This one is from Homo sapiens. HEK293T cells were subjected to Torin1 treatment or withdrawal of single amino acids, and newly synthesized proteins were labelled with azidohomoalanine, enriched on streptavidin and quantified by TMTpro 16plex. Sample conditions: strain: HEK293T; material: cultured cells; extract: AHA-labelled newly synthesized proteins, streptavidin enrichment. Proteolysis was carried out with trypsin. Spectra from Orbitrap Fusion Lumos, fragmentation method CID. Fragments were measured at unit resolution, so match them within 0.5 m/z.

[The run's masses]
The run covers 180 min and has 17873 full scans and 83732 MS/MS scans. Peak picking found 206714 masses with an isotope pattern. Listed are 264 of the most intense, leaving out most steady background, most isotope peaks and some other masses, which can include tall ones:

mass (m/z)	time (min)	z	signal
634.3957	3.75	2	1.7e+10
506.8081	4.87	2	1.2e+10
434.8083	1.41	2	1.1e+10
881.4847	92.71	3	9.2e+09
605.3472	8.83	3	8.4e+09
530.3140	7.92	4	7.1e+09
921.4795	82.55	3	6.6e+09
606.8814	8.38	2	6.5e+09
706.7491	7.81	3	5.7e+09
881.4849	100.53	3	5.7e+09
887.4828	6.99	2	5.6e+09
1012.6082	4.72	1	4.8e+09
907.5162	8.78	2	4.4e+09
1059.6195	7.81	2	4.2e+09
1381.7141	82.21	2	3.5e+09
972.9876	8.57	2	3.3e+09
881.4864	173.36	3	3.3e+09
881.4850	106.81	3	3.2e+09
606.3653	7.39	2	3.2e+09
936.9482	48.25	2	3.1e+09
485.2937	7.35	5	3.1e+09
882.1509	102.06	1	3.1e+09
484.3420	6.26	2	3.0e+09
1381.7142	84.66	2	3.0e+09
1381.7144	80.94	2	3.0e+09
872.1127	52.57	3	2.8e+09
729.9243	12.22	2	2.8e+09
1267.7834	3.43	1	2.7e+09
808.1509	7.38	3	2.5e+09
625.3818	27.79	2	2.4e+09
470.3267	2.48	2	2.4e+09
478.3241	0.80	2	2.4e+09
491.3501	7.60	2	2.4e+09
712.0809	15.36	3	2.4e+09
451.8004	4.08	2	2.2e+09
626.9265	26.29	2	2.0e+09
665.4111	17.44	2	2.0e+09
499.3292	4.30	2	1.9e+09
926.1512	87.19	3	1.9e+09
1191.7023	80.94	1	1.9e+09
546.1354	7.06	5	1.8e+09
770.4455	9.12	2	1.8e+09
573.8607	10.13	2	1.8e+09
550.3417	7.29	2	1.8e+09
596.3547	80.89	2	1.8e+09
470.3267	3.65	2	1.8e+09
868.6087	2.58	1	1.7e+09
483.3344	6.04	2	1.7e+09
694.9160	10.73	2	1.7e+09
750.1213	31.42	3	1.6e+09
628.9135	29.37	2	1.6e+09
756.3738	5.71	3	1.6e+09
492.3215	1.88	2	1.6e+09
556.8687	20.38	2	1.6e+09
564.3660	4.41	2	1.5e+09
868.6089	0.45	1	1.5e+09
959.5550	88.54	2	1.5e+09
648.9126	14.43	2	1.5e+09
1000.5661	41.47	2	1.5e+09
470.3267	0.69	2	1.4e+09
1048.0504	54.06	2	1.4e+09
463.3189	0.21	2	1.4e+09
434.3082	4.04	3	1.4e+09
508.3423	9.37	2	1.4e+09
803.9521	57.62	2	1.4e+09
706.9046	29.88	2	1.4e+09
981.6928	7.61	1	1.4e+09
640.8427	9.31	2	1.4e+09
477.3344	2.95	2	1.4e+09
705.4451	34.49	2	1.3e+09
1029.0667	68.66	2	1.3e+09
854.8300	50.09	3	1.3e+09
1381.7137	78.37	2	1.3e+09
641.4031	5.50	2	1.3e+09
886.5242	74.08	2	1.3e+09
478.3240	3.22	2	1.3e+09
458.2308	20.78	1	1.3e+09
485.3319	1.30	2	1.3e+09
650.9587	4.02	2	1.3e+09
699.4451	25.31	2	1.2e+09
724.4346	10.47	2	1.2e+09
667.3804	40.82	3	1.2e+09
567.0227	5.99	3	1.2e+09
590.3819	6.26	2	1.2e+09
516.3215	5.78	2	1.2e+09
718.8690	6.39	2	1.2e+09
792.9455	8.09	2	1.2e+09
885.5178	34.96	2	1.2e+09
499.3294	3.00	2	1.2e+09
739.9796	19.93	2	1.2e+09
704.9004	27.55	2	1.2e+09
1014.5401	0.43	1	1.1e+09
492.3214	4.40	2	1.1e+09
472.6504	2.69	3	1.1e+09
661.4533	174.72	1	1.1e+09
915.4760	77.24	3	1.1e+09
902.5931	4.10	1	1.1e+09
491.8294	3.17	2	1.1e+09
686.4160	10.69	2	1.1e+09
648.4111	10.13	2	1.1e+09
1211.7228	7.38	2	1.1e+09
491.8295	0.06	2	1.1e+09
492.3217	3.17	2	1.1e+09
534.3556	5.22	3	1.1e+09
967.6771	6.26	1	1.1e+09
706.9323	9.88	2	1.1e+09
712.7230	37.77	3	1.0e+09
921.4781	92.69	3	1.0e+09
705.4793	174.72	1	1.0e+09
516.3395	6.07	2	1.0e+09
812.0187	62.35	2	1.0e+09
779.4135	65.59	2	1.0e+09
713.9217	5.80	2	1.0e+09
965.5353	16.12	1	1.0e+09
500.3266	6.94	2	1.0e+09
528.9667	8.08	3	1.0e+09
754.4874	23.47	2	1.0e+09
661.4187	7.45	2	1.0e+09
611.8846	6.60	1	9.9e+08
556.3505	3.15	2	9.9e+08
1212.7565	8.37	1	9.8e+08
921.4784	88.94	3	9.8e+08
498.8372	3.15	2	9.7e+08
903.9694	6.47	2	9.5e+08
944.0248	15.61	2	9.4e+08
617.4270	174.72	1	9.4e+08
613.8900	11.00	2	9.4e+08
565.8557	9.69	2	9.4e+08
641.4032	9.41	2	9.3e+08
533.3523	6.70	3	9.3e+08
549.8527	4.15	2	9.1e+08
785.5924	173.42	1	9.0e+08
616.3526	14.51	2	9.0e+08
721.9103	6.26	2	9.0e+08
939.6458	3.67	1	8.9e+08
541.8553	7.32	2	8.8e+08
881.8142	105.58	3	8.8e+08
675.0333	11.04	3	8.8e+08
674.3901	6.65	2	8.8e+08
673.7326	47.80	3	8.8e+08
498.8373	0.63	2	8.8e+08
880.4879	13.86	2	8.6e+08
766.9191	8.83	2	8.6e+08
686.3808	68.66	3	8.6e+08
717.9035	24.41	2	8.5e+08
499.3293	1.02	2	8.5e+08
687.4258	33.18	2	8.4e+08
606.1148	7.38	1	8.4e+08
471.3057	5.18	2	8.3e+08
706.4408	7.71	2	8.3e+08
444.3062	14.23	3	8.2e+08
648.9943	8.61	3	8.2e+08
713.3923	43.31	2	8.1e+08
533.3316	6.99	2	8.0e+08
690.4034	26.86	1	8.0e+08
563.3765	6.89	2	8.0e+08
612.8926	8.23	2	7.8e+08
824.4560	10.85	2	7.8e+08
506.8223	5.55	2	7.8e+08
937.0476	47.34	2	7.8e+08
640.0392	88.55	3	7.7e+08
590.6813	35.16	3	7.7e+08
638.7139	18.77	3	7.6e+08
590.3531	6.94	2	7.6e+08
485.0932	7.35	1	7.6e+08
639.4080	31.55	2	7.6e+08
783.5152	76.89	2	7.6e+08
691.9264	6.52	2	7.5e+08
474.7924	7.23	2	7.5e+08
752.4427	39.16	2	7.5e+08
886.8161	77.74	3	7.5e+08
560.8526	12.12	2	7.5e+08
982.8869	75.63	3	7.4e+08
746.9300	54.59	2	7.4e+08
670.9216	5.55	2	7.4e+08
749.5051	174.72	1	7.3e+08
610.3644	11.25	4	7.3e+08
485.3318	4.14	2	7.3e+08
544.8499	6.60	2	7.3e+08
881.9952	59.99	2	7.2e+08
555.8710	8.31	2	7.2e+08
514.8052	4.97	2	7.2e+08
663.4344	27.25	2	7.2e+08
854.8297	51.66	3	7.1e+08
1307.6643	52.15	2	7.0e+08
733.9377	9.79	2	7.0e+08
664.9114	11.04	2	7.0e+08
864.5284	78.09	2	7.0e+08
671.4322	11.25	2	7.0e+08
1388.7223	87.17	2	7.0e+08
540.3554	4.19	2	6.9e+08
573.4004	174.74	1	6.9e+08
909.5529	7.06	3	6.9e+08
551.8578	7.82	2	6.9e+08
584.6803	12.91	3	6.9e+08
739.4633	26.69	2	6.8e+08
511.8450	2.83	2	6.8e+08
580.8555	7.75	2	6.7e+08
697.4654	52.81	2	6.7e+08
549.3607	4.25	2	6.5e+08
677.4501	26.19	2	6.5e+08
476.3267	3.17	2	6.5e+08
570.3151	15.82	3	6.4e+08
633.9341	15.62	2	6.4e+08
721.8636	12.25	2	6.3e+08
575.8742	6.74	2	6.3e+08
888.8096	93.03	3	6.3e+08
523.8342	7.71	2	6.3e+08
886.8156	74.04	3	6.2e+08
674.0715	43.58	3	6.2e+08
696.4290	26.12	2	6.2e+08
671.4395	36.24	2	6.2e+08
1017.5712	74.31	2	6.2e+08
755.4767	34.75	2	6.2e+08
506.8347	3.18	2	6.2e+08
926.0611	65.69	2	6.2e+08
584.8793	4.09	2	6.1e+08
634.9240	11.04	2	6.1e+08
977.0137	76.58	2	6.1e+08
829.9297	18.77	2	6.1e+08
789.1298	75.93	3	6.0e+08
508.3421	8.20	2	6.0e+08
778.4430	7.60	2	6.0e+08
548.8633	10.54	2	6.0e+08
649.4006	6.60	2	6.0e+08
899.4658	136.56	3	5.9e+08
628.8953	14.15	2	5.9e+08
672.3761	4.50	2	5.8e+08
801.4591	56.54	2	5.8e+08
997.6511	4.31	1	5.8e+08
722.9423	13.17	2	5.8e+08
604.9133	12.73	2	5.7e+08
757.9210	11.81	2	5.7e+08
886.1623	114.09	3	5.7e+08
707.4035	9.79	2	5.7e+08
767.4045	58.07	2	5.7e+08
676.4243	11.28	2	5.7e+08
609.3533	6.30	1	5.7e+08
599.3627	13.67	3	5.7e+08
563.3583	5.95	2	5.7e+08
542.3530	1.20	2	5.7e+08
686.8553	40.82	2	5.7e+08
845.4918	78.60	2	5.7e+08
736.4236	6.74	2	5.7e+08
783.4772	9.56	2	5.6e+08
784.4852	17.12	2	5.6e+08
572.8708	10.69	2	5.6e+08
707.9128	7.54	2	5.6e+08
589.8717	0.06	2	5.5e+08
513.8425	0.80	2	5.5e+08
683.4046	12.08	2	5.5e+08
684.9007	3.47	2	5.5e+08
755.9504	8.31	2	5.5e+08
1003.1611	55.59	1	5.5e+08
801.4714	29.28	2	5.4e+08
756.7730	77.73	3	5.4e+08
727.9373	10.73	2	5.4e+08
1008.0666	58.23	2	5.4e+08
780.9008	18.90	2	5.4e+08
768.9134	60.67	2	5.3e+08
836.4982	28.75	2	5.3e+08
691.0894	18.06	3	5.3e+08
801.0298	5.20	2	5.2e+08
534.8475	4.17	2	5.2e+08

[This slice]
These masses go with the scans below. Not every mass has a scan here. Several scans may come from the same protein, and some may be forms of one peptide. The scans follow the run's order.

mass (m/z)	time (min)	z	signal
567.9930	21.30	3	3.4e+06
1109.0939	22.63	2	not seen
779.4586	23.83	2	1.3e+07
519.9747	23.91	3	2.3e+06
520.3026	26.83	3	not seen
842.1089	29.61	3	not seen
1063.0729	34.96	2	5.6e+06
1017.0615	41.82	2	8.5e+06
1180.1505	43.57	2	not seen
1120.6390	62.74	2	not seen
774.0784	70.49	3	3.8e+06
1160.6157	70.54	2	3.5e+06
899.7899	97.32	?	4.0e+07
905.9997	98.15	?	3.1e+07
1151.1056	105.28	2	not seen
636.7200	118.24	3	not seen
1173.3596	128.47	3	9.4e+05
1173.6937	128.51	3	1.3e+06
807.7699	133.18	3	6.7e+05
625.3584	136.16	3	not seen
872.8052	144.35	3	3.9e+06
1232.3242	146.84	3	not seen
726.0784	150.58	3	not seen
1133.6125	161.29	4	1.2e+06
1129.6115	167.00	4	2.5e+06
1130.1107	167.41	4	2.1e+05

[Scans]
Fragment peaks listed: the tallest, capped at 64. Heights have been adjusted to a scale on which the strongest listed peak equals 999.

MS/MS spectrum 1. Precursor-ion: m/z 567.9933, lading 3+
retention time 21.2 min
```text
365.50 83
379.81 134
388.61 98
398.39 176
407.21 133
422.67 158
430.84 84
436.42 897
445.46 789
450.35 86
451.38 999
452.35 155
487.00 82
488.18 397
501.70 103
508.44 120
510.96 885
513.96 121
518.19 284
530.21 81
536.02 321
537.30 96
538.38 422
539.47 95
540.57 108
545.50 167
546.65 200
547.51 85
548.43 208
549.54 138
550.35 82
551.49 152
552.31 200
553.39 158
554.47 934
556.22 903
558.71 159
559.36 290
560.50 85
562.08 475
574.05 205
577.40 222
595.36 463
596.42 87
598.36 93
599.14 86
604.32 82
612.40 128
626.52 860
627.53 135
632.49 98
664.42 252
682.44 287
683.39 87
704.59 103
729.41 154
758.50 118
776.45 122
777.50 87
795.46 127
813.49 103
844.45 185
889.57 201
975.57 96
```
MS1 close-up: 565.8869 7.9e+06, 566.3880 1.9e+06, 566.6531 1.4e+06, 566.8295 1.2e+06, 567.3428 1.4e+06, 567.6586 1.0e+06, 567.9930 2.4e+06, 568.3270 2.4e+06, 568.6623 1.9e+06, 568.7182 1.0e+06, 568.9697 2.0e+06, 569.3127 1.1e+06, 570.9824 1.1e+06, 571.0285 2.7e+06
Candidate peptides:
- [TMTpro]-EAVATIMSGSK[TMTpro]	secure
Protein: Protein regulator of cytokinesis 1 (PRC1, O43663)
Matched peaks:
y1	451.38
y2	538.38
y3	595.36
y4	682.44
y5	813.49
y5++	407.21
b3	604.32
b5	776.45
b6	889.57
b6++	445.46
b7++	510.96
b8++	554.47
b10++	626.52
y3-H2O	577.40
y4-H2O	664.42
b5-H2O	758.50
b6-H2O++	436.42
precursor-H2O+++	562.08
y1 M+1	452.35
y2 M+1	539.47
y3 M+1	596.42
y4 M+1	683.39

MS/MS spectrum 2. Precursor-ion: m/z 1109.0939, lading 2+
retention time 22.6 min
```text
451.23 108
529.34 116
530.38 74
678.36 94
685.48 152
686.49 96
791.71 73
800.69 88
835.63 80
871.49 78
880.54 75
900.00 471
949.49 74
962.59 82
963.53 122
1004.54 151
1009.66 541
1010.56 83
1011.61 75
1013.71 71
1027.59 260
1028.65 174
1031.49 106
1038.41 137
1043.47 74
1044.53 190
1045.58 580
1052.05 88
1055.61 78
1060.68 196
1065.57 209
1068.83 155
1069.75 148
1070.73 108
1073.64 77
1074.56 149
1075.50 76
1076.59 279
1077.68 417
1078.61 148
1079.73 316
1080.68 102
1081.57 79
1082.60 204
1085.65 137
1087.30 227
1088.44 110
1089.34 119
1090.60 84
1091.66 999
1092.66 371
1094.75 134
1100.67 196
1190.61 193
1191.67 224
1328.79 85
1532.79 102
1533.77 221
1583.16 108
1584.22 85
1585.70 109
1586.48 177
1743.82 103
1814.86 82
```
Candidate peptides:
- [TMTpro]-DEATAAVIDLNDRPIGSR	probable
Protein: RNA-binding protein 12 (RBM12, Q9NTZ6)
Matched peaks:
y5	529.34
y6	685.48
y7	800.69
y9	1027.59
b7	962.59
b9	1190.61
b12	1532.79
y9 M+1	1028.65

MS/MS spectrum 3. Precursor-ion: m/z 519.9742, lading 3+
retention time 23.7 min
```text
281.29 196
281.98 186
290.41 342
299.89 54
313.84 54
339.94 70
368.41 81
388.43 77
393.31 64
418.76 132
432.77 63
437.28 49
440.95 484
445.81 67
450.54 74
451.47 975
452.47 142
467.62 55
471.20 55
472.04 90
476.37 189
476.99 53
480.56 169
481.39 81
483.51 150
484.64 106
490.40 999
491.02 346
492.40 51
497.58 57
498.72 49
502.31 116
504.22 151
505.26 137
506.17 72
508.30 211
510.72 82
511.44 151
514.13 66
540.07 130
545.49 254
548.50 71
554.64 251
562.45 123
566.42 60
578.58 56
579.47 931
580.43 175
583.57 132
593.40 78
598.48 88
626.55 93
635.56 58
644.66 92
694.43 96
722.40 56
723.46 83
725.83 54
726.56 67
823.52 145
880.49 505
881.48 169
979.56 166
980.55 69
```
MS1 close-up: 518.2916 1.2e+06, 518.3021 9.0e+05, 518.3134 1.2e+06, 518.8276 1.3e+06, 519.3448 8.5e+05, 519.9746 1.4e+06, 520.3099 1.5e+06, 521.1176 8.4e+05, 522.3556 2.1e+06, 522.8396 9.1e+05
Candidate peptides:
- [TMTpro]-ELFEGVQK[TMTpro]	secure
Protein: Protein regulator of cytokinesis 1 (PRC1, O43663)
Matched peaks:
y1	451.47
y2	579.47
y2++	290.41
y3++	339.94
y4++	368.41
y5++	432.77
b3	694.43
b4	823.52
b5	880.49
b5++	440.95
b6	979.56
b6++	490.40
y2-NH3	562.45
b7-H2O++	545.49
y1 M+1	452.47
y2 M+1	580.43
b5 M+1	881.48
b6 M+1	980.55

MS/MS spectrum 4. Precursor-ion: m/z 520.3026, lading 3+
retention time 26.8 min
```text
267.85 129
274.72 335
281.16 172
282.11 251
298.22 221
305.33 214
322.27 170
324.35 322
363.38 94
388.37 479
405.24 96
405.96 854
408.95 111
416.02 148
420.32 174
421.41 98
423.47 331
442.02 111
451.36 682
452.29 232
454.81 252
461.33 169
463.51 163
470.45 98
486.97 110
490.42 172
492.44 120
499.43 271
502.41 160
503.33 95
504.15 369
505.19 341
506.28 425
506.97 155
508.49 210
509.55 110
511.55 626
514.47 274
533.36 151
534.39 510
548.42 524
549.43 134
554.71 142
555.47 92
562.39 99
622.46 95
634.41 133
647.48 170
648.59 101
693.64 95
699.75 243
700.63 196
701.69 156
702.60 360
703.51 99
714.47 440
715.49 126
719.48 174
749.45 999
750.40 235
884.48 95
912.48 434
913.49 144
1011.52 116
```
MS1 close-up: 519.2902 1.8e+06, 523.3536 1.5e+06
Candidate peptides:
- [TMTpro]-FGHHEVPK[TMTpro]	probable
Protein: Olfactory receptor 52D1 (OR52D1, Q9H346)
Matched peaks:
y1	451.36
y2	548.42
y2++	274.72
y3	647.48
b5	912.48
b6	1011.52
b6++	506.28
y7++ or b7++	554.71
precursor-H2O+++	514.47
y2 M+1	549.43

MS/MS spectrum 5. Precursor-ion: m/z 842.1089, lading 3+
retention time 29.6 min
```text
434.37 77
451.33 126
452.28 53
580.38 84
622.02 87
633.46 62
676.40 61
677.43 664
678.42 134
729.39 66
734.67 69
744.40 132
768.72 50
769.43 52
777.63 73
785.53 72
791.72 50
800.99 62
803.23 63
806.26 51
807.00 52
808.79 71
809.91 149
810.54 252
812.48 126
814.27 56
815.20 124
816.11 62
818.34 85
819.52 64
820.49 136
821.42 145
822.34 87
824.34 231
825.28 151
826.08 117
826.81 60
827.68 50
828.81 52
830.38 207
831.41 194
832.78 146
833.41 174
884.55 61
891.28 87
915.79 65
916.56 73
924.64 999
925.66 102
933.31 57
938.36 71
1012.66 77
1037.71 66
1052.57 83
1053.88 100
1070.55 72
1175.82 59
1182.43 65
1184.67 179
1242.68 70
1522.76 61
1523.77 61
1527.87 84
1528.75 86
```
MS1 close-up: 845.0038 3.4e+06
Candidate peptides:
- [TMTpro]-EPNVSPSQVTENNFPEK[TMTpro]	secure
Protein: OTU domain-containing protein 4 (OTUD4, Q01804)
Matched peaks:
y1	451.33
y2	580.38
y3	677.43
y4	824.34
y5	938.36
y6	1052.57
y13++	891.28
b4	744.40
b9	1242.68
b9++	622.02
b14++	924.64
y1 M+1	452.28
y3 M+1	678.42
y4 M+1	825.28

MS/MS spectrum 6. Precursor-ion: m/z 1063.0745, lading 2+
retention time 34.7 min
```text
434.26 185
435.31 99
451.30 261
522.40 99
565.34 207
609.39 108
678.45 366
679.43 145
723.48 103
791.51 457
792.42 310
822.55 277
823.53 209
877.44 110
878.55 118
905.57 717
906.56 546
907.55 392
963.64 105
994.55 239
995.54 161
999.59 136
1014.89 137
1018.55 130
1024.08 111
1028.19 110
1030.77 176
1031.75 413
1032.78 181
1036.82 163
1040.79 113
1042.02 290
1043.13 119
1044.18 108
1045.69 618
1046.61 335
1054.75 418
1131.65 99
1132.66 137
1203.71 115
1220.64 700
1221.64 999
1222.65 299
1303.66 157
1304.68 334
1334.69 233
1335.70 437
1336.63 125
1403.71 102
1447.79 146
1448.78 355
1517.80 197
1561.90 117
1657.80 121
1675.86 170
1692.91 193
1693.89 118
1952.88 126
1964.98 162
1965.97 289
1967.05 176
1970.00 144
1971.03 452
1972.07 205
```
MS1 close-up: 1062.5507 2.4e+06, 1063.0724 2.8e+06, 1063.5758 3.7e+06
Candidate peptides:
- [TMTpro]-EMILNPEGDVNSAK[TMTpro]	secure
Protein: RNA-binding protein 12 (RBM12, Q9NTZ6)
Matched peaks:
y1	451.30
y2	522.40
y3	609.39
y4	723.48
y5	822.55
y7	994.55
y9	1220.64
y10	1334.69
y11	1447.79
b1	434.26
b2	565.34
b3	678.45
b4	791.51
b5	905.57
b7	1131.65
b9	1303.66
y9-NH3	1203.71
b13-NH3	1657.80
b3 M+1	679.43
y7 M+1	995.54

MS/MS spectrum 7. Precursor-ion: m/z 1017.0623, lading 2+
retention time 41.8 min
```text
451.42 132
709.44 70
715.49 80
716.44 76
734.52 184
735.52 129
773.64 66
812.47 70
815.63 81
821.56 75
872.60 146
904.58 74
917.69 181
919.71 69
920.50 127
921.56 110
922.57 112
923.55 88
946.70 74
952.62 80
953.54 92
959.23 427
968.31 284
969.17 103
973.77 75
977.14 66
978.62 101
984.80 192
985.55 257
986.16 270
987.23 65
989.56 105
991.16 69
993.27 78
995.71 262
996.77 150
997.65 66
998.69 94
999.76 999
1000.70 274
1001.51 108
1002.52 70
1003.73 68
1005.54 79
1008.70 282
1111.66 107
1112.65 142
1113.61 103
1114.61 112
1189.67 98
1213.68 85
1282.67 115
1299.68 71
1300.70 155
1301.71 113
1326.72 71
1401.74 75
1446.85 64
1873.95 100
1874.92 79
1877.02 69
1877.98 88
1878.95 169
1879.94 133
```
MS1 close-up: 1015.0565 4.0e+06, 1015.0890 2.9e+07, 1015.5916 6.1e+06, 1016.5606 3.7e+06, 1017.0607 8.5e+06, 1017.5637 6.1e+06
Candidate peptides:
- [TMTpro]-SEYQWITSPSVK[TMTpro]	probable
Protein: Centrosomal protein of 78 kDa (CEP78, Q5JTW2)
Matched peaks:
y1	451.42
y4	734.52
y5	821.56
y6	922.57
b4	812.47
b5	998.69
b6	1111.66
b8	1299.68
y6-H2O	904.58
b8-NH3	1282.67

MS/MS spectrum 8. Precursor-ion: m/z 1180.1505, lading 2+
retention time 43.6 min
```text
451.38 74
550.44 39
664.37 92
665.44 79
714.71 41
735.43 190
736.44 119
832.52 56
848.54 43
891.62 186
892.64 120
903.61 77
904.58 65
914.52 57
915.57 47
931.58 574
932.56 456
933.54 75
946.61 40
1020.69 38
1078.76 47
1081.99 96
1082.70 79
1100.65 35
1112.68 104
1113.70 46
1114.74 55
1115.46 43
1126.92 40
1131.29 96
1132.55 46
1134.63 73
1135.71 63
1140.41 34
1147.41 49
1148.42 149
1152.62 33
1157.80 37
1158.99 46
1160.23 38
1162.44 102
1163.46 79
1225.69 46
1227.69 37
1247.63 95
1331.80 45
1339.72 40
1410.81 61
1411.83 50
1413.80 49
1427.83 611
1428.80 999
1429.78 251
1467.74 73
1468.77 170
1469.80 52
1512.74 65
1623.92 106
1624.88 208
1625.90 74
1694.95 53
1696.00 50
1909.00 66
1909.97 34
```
Candidate peptides:
- [TMTpro]-QTALLDADDPVSQLHK[TMTpro]	probable
Protein: Recombining binding protein suppressor of hairless (RBPJ, Q06330)
Matched peaks:
y1	451.38
y7	1112.68
y8	1227.69
y10	1413.80
b6	946.61
b8	1132.55
b9	1247.63
y12-H2O	1623.92
y12-NH3	1624.88
b8-H2O	1114.74
b8-NH3	1115.46
b12-H2O	1512.74
y7 M+1	1113.70
y12-NH3 M+1	1625.90

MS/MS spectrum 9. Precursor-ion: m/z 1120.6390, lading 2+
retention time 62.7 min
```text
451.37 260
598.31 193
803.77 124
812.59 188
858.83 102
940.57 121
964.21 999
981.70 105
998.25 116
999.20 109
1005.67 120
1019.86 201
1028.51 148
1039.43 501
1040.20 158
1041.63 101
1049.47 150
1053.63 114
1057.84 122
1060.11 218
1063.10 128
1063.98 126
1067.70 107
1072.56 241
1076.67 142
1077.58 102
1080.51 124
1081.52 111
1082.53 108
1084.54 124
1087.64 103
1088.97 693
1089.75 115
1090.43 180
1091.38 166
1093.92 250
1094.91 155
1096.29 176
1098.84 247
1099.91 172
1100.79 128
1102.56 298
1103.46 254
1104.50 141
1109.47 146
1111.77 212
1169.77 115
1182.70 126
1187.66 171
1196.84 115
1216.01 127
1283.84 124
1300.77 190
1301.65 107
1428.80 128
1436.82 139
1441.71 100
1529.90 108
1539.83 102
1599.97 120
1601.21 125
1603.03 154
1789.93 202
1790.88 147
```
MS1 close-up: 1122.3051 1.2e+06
Candidate peptides:
- [Acetyl]-AAEPNK[TMTpro]TEIQTLFK[TMTpro]	secure
Protein: ADP-ribosylation factor GTPase-activating protein 2 (ARFGAP2, Q8N6H7)
Matched peaks:
y1	451.37
y2	598.31
y4	812.59
y6	1053.63
y7	1182.70
y8	1283.84
y9++	858.83
y11++	964.21
b8	1187.66
b9	1300.77
b10	1428.80
b11	1529.90
b13	1789.93
b7-NH3	1041.63
y5 or b6-NH3	940.57
precursor-H2O++	1111.77
b9 M+1	1301.65
b13 M+1	1790.88

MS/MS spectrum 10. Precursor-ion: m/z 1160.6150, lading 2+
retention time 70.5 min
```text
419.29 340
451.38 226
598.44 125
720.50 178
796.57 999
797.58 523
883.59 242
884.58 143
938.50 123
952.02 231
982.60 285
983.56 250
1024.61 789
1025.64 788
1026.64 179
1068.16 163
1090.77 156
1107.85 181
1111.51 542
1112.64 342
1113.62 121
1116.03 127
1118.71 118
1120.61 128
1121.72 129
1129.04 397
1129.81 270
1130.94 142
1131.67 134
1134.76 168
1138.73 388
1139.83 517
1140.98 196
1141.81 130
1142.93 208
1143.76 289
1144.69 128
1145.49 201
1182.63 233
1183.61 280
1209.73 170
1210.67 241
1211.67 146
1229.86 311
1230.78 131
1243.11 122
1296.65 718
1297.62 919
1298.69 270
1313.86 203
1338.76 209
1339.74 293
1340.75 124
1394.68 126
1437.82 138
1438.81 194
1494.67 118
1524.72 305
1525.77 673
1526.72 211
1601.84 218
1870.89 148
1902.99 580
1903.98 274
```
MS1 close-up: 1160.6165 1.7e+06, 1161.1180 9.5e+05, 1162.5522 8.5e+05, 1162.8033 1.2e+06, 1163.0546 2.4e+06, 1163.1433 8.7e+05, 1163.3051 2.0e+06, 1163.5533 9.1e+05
Candidate peptides:
- [TMTpro]-NPGFYVEANPMPTFK[TMTpro]	secure
Protein: 1-phosphatidylinositol 4,5-bisphosphate phosphodiesterase gamma-1 (PLCG1, P19174)
Matched peaks:
y1	451.38
y2	598.44
y4	796.57
y6	1024.61
y7	1138.73
y8	1209.73
y9	1338.76
y10	1437.82
b1	419.29
b4	720.50
b5	883.59
b6	982.60
b7	1111.51
b8	1182.63
b9	1296.65
b11	1524.72
y7-H2O	1120.61
y7-NH3	1121.72
y4 M+1	797.58
b5 M+1	884.58
b7 M+1	1112.64

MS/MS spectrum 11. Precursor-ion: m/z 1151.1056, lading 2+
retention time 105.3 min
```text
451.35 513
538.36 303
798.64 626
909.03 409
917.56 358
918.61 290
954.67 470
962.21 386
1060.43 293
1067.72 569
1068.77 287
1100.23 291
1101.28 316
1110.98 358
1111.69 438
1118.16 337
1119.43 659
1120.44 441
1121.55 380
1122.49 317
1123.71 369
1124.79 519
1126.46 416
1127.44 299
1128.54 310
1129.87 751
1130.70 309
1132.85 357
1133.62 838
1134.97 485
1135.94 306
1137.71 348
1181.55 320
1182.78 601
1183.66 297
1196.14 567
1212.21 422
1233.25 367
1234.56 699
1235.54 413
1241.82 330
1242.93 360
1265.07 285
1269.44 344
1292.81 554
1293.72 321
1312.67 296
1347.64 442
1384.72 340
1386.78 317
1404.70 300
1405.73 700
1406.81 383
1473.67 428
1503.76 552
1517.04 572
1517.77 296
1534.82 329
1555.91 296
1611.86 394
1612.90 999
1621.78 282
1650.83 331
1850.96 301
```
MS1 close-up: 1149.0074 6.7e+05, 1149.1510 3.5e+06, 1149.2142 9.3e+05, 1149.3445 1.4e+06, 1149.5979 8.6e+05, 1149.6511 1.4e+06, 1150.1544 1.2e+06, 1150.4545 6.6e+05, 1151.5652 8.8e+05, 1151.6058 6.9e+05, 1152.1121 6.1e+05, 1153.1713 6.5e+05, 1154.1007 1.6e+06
Candidate peptides:
- [TMTpro]-MFYGNSDDIGVFLSK[TMTpro]	secure
Protein: Recombining binding protein suppressor of hairless (RBPJ, Q06330)
Matched peaks:
y1	451.35
y2	538.36
y4	798.64
y6	954.67
y7	1067.72
y8	1182.78
y10	1384.72
y12	1555.91
b5	917.56
b8	1234.56
b9	1347.64
b10	1404.70
b11	1503.76
b12	1650.83
b14	1850.96
y7 M+1	1068.77
y8 M+1	1183.66
b8 M+1	1235.54

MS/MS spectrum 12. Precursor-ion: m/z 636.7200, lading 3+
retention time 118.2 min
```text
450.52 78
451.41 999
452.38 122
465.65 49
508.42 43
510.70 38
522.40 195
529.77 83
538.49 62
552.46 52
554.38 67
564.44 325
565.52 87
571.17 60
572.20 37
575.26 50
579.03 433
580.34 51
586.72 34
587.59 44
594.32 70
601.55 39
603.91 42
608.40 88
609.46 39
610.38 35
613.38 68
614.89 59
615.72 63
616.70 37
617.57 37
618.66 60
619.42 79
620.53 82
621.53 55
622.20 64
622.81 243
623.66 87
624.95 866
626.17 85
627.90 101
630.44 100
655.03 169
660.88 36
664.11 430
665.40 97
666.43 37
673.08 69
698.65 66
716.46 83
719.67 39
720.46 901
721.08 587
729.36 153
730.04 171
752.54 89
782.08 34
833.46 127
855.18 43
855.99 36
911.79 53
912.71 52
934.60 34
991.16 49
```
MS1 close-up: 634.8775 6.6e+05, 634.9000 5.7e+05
Candidate peptides:
- [TMTpro]-GVDWAPLLSTLK[TMTpro]	secure
Protein: Centrosomal protein of 78 kDa (CEP78, Q5JTW2)
Matched peaks:
y1	451.41
y2	564.44
y3	665.40
y4	752.54
y7++	538.49
b5	833.46
b7++	522.40
b8++	579.03
b9++	622.81
b11++	729.36
b10-H2O++	664.11
b11-H2O++	720.46
y1 M+1	452.38
y2 M+1	565.52
y3 M+1	666.43

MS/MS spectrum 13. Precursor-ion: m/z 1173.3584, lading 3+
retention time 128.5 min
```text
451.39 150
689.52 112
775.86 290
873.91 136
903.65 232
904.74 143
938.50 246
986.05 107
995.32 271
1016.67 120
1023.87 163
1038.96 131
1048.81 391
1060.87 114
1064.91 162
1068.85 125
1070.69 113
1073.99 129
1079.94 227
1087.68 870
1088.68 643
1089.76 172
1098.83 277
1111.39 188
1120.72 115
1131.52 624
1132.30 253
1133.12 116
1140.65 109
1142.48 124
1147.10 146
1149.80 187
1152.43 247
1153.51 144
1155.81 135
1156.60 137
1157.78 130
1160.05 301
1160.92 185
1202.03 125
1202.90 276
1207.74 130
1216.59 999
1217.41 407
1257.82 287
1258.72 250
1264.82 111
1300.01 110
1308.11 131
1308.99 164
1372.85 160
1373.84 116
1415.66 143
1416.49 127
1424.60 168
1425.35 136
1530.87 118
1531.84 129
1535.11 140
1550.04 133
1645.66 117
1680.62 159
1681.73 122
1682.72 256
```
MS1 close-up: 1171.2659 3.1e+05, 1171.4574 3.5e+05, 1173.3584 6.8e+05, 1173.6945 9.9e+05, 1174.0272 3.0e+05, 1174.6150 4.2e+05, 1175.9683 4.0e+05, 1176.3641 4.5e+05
Candidate peptides:
- [TMTpro]-VLGDTLLTK[TMTpro]PVEISADGLPSPNQLK[TMTpro]	secure
Protein: 1-phosphatidylinositol 4,5-bisphosphate phosphodiesterase gamma-1 (PLCG1, P19174)
Matched peaks:
y1	451.39
y7	1087.68
y9	1257.82
y10	1372.85
y12	1530.87
y21++	1415.66
b4	689.52
b7	1016.67
b9	1550.04
b9++	775.86
b11++	873.91
b15++	1073.99
b16++	1131.52
b17++	1160.05
b18++	1216.59
b19++	1264.82
y7-NH3	1070.69
b15-H2O++	1064.91
y5 or b6	903.65
y7 M+1	1088.68
y9 M+1	1258.72
y10 M+1	1373.84

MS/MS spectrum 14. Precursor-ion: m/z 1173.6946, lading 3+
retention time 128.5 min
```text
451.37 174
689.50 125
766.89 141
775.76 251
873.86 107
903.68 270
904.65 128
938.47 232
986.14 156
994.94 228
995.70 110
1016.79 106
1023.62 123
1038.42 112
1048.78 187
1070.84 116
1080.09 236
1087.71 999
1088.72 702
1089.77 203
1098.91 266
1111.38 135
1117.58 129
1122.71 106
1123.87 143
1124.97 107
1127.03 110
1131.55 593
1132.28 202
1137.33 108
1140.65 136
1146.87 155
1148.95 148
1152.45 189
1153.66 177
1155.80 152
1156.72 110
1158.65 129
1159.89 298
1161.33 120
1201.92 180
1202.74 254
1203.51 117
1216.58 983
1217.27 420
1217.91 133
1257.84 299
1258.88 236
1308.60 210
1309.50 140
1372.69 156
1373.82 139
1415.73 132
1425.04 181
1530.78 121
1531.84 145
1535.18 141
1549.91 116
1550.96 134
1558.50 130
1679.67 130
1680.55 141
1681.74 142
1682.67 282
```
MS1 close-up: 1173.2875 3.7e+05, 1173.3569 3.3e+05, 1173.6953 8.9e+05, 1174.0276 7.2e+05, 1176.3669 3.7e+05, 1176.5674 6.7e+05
Candidate peptides:
- [TMTpro]-VLGDTLLTK[TMTpro]PVEISADGLPSPN[Deamidated]QLK[TMTpro]	outside chance
- [TMTpro]-VLGDTLLTK[TMTpro]PVEISADGLPSPNQ[Deamidated]LK[TMTpro]	outside chance
- [TMTpro]-VLGDTLLTK[TMTpro]PVEISADGLPSPNQLK[TMTpro] selected as M+1	outside chance
Protein: 1-phosphatidylinositol 4,5-bisphosphate phosphodiesterase gamma-1 (PLCG1, P19174), if the peptide is right
Matched peaks for the first candidate:
y1	451.37
y5	904.65
y7	1088.72
y9	1258.88
y12	1531.84
y24++	1558.50
b4	689.50
b6	903.68
b7	1016.79
b9++	775.76
b11++	873.86
b13++	994.94
b14++	1038.42
b16++	1131.55
b17++	1159.89
b18++	1216.58
b20++	1308.60
b24++	1535.18
y8 or y17++	1201.92
y7 M+1	1089.77

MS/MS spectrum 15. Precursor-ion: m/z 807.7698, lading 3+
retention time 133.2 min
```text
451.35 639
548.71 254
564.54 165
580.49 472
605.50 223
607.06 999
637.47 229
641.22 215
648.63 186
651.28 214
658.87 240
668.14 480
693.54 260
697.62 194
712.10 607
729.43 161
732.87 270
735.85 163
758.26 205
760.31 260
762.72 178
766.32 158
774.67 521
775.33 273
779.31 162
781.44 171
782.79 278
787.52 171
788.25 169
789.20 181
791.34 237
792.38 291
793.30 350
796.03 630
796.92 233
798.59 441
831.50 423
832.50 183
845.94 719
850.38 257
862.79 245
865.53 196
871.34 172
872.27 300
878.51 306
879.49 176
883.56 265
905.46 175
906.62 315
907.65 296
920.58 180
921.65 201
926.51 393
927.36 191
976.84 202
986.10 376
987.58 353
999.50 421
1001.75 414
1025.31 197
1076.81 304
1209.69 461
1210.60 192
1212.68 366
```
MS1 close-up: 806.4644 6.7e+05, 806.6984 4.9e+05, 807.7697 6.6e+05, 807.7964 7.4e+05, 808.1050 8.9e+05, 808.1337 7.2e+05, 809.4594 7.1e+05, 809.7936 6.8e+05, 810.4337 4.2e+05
Candidate peptides:
- [TMTpro]-EYYAPAPLPPGVSGFLPWR	probable
Protein: Centrosomal protein of 78 kDa (CEP78, Q5JTW2)
Matched peaks:
y6	775.33
y11	1212.68
y11++	607.06
y13++	712.10
y15++	796.03
b3	760.31
b6	999.50
b8	1209.69
b10-H2O++	693.54
b4 or y16++	831.50
b8 M+1	1210.60

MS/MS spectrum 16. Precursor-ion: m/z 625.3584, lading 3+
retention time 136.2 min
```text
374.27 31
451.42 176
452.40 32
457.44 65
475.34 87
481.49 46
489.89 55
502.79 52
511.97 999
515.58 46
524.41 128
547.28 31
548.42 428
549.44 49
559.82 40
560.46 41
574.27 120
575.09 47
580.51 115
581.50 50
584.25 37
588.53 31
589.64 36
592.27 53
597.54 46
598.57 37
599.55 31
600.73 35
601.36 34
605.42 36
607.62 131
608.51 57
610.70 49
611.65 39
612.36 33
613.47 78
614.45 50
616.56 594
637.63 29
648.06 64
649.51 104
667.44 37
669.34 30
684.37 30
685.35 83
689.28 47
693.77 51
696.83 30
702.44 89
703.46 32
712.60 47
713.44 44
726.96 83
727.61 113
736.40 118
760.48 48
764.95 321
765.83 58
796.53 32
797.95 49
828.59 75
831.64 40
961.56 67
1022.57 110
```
Candidate peptides:
- [TMTpro]-FLDPAIWFEK[TMTpro]	probable
Protein: Serine-protein kinase ATM (ATM, Q13315)
Matched peaks:
y1	451.42
y2	580.51
y3	727.61
b6	961.56
b7++	574.27
y2 M+1	581.50

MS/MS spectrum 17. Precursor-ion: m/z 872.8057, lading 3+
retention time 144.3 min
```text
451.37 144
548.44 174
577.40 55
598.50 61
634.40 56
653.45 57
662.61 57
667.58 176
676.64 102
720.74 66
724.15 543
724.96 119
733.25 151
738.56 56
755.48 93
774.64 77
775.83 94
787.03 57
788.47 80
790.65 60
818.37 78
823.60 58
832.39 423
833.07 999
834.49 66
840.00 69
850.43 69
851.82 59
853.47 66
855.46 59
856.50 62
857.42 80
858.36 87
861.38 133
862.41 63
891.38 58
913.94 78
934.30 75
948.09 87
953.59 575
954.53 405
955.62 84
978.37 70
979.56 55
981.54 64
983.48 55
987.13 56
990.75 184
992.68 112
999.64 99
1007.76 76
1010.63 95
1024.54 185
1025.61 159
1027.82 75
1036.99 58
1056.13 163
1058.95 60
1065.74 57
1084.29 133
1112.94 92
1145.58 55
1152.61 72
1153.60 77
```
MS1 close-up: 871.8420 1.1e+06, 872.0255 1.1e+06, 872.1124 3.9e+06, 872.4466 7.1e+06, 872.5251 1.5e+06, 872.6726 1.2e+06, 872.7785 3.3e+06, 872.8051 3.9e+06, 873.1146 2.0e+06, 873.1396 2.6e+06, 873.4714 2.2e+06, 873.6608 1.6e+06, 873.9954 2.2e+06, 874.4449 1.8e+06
Candidate peptides:
- [TMTpro]-GLTWLMEDTLQAPTPLQIER	probable
Protein: 1-phosphatidylinositol 4,5-bisphosphate phosphodiesterase gamma-1 (PLCG1, P19174)
Matched peaks:
y6	755.48
y7	856.50
y8	953.59
y9	1024.54
y10	1152.61
b12++	832.39
b5-H2O	857.42
b10-H2O++	724.15
a3	548.44
y8 M+1	954.53

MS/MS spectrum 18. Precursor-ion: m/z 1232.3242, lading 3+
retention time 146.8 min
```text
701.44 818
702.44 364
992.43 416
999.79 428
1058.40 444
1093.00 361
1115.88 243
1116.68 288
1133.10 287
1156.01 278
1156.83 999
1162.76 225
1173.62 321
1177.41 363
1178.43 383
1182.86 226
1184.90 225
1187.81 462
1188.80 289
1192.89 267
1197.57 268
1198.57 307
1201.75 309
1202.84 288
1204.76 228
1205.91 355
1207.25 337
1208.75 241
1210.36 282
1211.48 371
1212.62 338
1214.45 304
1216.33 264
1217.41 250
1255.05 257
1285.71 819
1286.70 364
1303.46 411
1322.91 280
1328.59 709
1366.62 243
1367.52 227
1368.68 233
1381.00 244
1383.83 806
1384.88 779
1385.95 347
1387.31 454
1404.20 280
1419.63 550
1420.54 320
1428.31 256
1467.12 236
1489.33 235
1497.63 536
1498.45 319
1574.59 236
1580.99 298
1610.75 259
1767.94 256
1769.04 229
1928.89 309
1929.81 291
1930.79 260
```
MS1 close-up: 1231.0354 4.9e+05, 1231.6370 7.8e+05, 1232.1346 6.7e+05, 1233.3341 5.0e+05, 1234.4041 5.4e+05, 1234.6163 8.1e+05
Candidate peptides:
- [TMTpro]-IPLPLDSFPVPVSTPEGLGTSSNNLGVPATEQR selected as M+1	uncertain
- [TMTpro]-IPLPLDSFPVPVSTPEGLGTSSNN[Deamidated]LGVPATEQR	outside chance
- [TMTpro]-IPLPLDSFPVPVSTPEGLGTSSN[Deamidated]NLGVPATEQR	outside chance
The 1 Da shift has two readings: isotope or deamidation.
Protein: Centrosomal protein of 78 kDa (CEP78, Q5JTW2)
Matched peaks for the first candidate:
y6	701.44
y11	1198.57
y12	1285.71
y21++	1058.40
y23++	1156.01
y24++	1205.91
b8	1187.81
b10	1383.83
b14	1767.94
b25++	1419.63
b27++	1497.63
y6 M+1	702.44
b8 M+1	1188.80
y12 M+1	1286.70
b10 M+1	1384.88
b14 M+1	1769.04

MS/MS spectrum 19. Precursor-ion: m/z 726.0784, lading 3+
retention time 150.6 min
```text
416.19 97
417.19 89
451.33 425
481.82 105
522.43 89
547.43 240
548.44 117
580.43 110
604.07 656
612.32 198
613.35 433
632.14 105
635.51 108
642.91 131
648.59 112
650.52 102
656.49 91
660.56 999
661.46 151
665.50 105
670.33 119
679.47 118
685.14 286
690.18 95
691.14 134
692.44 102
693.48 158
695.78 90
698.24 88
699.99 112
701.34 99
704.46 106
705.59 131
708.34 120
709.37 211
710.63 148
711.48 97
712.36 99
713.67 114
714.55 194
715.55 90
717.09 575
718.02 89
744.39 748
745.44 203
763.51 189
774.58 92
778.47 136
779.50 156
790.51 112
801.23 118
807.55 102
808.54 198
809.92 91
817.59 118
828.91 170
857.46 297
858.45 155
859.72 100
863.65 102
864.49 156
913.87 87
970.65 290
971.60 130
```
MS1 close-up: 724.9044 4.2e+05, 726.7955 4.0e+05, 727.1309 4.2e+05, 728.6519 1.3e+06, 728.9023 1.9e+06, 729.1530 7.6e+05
Candidate peptides:
- [TMTpro]-ITMSAPGMILLPVIMER	probable
Protein: Sideroflexin-2 (SFXN2, Q96NB2)
Matched peaks:
y6	744.39
y7	857.46
y8	970.65
y12++	685.14
b3	650.52
b5	808.54
b8++	547.43
b9++	604.07
b10++	660.56
b11++	717.09
b5-H2O	790.51
y6 M+1	745.44
y7 M+1	858.45
y8 M+1	971.60

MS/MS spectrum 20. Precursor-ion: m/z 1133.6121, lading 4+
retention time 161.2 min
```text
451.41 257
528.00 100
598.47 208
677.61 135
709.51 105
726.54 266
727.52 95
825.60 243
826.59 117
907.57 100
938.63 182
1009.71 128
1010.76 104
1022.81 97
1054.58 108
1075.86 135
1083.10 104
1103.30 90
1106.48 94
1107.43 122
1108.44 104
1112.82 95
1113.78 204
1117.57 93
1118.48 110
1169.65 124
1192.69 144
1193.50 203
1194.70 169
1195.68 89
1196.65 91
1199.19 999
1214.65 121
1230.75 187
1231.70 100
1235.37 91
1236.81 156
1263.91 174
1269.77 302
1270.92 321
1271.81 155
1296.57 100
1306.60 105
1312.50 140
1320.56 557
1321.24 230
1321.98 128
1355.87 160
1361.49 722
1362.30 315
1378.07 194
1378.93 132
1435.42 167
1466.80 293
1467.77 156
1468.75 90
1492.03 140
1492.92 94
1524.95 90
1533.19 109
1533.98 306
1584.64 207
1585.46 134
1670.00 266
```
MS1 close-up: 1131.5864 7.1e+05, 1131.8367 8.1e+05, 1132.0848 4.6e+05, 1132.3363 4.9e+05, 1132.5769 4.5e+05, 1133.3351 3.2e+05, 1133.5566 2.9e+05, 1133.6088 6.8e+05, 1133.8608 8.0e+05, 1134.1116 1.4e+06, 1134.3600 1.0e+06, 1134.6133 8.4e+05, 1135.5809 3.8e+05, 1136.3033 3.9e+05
Candidate peptides:
- [TMTpro]-M[Oxidation]DVLQFLEGIPVDENAVHVLVDNNGQGLGQALVQFK[TMTpro]	secure
Protein: RNA-binding protein 12 (RBM12, Q9NTZ6)
Matched peaks:
y1	451.41
y2	598.47
y3	726.54
y4	825.60
y5	938.63
y6	1009.71
y11	1492.92
y26+++	1022.81
b5	907.57
b6	1054.58
b10	1466.80
b20++	1270.92
b21++	1320.56
b24++	1492.03
b26++	1584.64
y3-NH3	709.51
y23++ or b22++	1378.07
y3 M+1	727.52
y4 M+1	826.59
y6 M+1	1010.76
b10 M+1	1467.77

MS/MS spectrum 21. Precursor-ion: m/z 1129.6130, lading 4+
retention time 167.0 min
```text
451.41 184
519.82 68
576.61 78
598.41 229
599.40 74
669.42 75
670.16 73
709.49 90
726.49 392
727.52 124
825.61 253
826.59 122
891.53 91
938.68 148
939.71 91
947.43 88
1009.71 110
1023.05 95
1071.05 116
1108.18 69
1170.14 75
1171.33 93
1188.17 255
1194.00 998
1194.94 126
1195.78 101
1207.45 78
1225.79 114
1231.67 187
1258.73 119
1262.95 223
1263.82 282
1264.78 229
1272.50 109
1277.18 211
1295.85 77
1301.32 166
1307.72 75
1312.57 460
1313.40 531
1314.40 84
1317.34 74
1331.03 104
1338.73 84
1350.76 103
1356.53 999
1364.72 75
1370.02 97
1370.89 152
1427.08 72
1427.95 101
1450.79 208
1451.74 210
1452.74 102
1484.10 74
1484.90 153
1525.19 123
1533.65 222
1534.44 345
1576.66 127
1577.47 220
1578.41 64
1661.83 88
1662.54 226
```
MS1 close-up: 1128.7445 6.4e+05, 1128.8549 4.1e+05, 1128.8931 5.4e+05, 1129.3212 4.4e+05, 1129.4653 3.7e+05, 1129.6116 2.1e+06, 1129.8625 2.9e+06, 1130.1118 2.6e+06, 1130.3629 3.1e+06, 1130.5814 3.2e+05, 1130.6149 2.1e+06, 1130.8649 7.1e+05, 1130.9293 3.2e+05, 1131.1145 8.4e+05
Compared with scan 20, the neutral mass is about 16.00 Da lighter. The peaks in common include that scan's y1, y2, y3, y4, y5 and y6. Shifted by that mass, divided by the ion's charge: that scan's b5 to 891.53, b10 to 1450.79, b20++ to 1262.95, b21++ to 1312.57, b24++ to 1484.10.
Candidate peptides:
- [TMTpro]-MDVLQFLEGIPVDENAVHVLVDNNGQGLGQALVQFK[TMTpro]	secure
Protein: RNA-binding protein 12 (RBM12, Q9NTZ6)
Matched peaks:
y1	451.41
y2	598.41
y3	726.49
y4	825.61
y5	938.68
y6	1009.71
y9	1307.72
y19++	1171.33
y22++	1313.40
y25++	1484.90
y26++	1533.65
b5	891.53
b6++	519.82
b7++	576.61
b9++	669.42
b10	1450.79
b20++	1262.95
b21++	1312.57
b22++	1370.02
b24++	1484.10
b26++	1576.66
b28++	1661.83
y3-NH3	709.49
b8-NH3	1263.82
y2 M+1	599.40
y3 M+1	727.52
y4 M+1	826.59
y5 M+1	939.71
b8-NH3 M+1	1264.78
b10 M+1	1451.74

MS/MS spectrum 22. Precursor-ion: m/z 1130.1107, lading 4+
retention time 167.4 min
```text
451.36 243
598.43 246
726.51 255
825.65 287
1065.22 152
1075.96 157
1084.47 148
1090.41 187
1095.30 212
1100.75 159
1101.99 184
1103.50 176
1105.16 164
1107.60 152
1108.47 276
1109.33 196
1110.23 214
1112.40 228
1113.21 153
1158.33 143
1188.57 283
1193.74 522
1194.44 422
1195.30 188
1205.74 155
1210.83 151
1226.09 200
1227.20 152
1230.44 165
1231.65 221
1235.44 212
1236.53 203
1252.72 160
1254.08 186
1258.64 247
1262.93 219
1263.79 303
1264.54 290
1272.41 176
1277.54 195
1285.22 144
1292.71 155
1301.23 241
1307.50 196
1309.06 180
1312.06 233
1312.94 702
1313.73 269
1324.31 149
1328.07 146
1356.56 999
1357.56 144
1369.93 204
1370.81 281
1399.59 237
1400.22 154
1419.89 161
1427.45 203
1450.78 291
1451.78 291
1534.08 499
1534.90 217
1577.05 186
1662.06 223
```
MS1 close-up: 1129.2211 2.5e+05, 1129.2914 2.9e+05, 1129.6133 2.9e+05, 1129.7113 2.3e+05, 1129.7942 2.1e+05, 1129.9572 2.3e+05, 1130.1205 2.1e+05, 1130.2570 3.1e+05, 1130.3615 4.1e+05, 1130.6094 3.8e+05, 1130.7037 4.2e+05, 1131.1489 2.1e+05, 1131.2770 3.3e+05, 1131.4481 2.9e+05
Candidate peptides:
- [TMTpro]-MDVLQFLEGIPVDENAVHVLVDNN[Deamidated]GQGLGQALVQFK[TMTpro] selected as M+1	uncertain
- [TMTpro]-MDVLQFLEGIPVDENAVHVLVDN[Deamidated]NGQGLGQALVQFK[TMTpro] selected as M+1	outside chance
- [TMTpro]-MDVLQFLEGIPVDENAVHVLVDNNGQGLGQALVQFK[TMTpro] selected as M+2	outside chance
- [TMTpro]-MDVLQFLEGIPVDEN[Deamidated]AVHVLVDNNGQGLGQALVQFK[TMTpro] selected as M+1	outside chance
The 1 Da shift has two readings: isotope or deamidation.
Protein: RNA-binding protein 12 (RBM12, Q9NTZ6)
Matched peaks for the first candidate:
y1	451.36
y2	598.43
y3	726.51
y4	825.65
y26++	1534.08
b10	1450.78
b20++	1262.93
b22++	1369.93
b26++	1577.05
b28++	1662.06
b8-NH3	1263.79
b10 M+1	1451.78

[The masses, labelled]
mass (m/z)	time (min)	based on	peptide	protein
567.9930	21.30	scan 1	[TMTpro]-EAVATIMSGSK[TMTpro]	PRC1
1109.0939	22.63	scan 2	[TMTpro]-DEATAAVIDLNDRPIGSR	RBM12
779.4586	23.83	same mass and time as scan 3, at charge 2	[TMTpro]-ELFEGVQK[TMTpro]	PRC1
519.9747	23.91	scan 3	[TMTpro]-ELFEGVQK[TMTpro]	PRC1
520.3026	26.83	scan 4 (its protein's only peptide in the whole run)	[TMTpro]-FGHHEVPK[TMTpro]	OR52D1 (rests on one peptide)
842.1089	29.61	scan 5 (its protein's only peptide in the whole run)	[TMTpro]-EPNVSPSQVTENNFPEK[TMTpro]	OTUD4 (rests on one peptide)
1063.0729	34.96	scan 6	[TMTpro]-EMILNPEGDVNSAK[TMTpro]	RBM12
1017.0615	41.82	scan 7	[TMTpro]-SEYQWITSPSVK[TMTpro]	CEP78
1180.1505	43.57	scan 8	[TMTpro]-QTALLDADDPVSQLHK[TMTpro]	RBPJ
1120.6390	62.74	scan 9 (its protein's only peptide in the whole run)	[Acetyl]-AAEPNK[TMTpro]TEIQTLFK[TMTpro]	ARFGAP2 (rests on one peptide)
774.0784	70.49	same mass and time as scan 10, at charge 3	[TMTpro]-NPGFYVEANPMPTFK[TMTpro]	PLCG1
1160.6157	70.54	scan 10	[TMTpro]-NPGFYVEANPMPTFK[TMTpro]	PLCG1
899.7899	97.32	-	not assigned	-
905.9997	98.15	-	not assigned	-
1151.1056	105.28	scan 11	[TMTpro]-MFYGNSDDIGVFLSK[TMTpro]	RBPJ
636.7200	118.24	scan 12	[TMTpro]-GVDWAPLLSTLK[TMTpro]	CEP78
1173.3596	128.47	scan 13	[TMTpro]-VLGDTLLTK[TMTpro]PVEISADGLPSPNQLK[TMTpro]	PLCG1
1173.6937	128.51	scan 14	[TMTpro]-VLGDTLLTK[TMTpro]PVEISADGLPSPN[Deamidated]QLK[TMTpro] (only a guess)	PLCG1, if the peptide is right
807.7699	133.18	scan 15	[TMTpro]-EYYAPAPLPPGVSGFLPWR	CEP78
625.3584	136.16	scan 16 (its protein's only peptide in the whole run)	[TMTpro]-FLDPAIWFEK[TMTpro]	ATM (rests on one peptide)
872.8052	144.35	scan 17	[TMTpro]-GLTWLMEDTLQAPTPLQIER	PLCG1
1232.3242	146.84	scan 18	[TMTpro]-IPLPLDSFPVPVSTPEGLGTSSNNLGVPATEQR selected as M+1 (uncertain)	CEP78
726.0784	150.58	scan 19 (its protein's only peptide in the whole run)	[TMTpro]-ITMSAPGMILLPVIMER	SFXN2 (rests on one peptide)
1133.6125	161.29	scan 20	[TMTpro]-M[Oxidation]DVLQFLEGIPVDENAVHVLVDNNGQGLGQALVQFK[TMTpro]	RBM12
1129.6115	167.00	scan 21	[TMTpro]-MDVLQFLEGIPVDENAVHVLVDNNGQGLGQALVQFK[TMTpro]	RBM12
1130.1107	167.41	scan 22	[TMTpro]-MDVLQFLEGIPVDENAVHVLVDNN[Deamidated]GQGLGQALVQFK[TMTpro] selected as M+1 (uncertain)	RBM12

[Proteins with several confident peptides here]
- Scans 1 and 3: 2 peptides of Protein regulator of cytokinesis 1 (PRC1, O43663). These scans cover residues 258-268 and 350-357 of its 620 residues.
- Scans 2, 6, 20, 21 and 22: 3 peptides of RNA-binding protein 12 (RBM12, Q9NTZ6). These scans cover residues 530-543, 558-593 and 908-925 of its 932 residues.
- Scans 7, 12, 15 and 18: 4 peptides of Centrosomal protein of 78 kDa (CEP78, Q5JTW2). These scans cover residues 52-63, 318-329, 375-393 and 609-641 of its 689 residues.
- Scans 8 and 11: 2 peptides of Recombining binding protein suppressor of hairless (RBPJ, Q06330). These scans cover residues 145-159 and 270-285 of its 500 residues.
- Scans 10, 13 and 17: 3 peptides of 1-phosphatidylinositol 4,5-bisphosphate phosphodiesterase gamma-1 (PLCG1, P19174). These scans cover residues 136-155, 432-456 and 779-793 of its 1290 residues. Scan 14 may belong here too.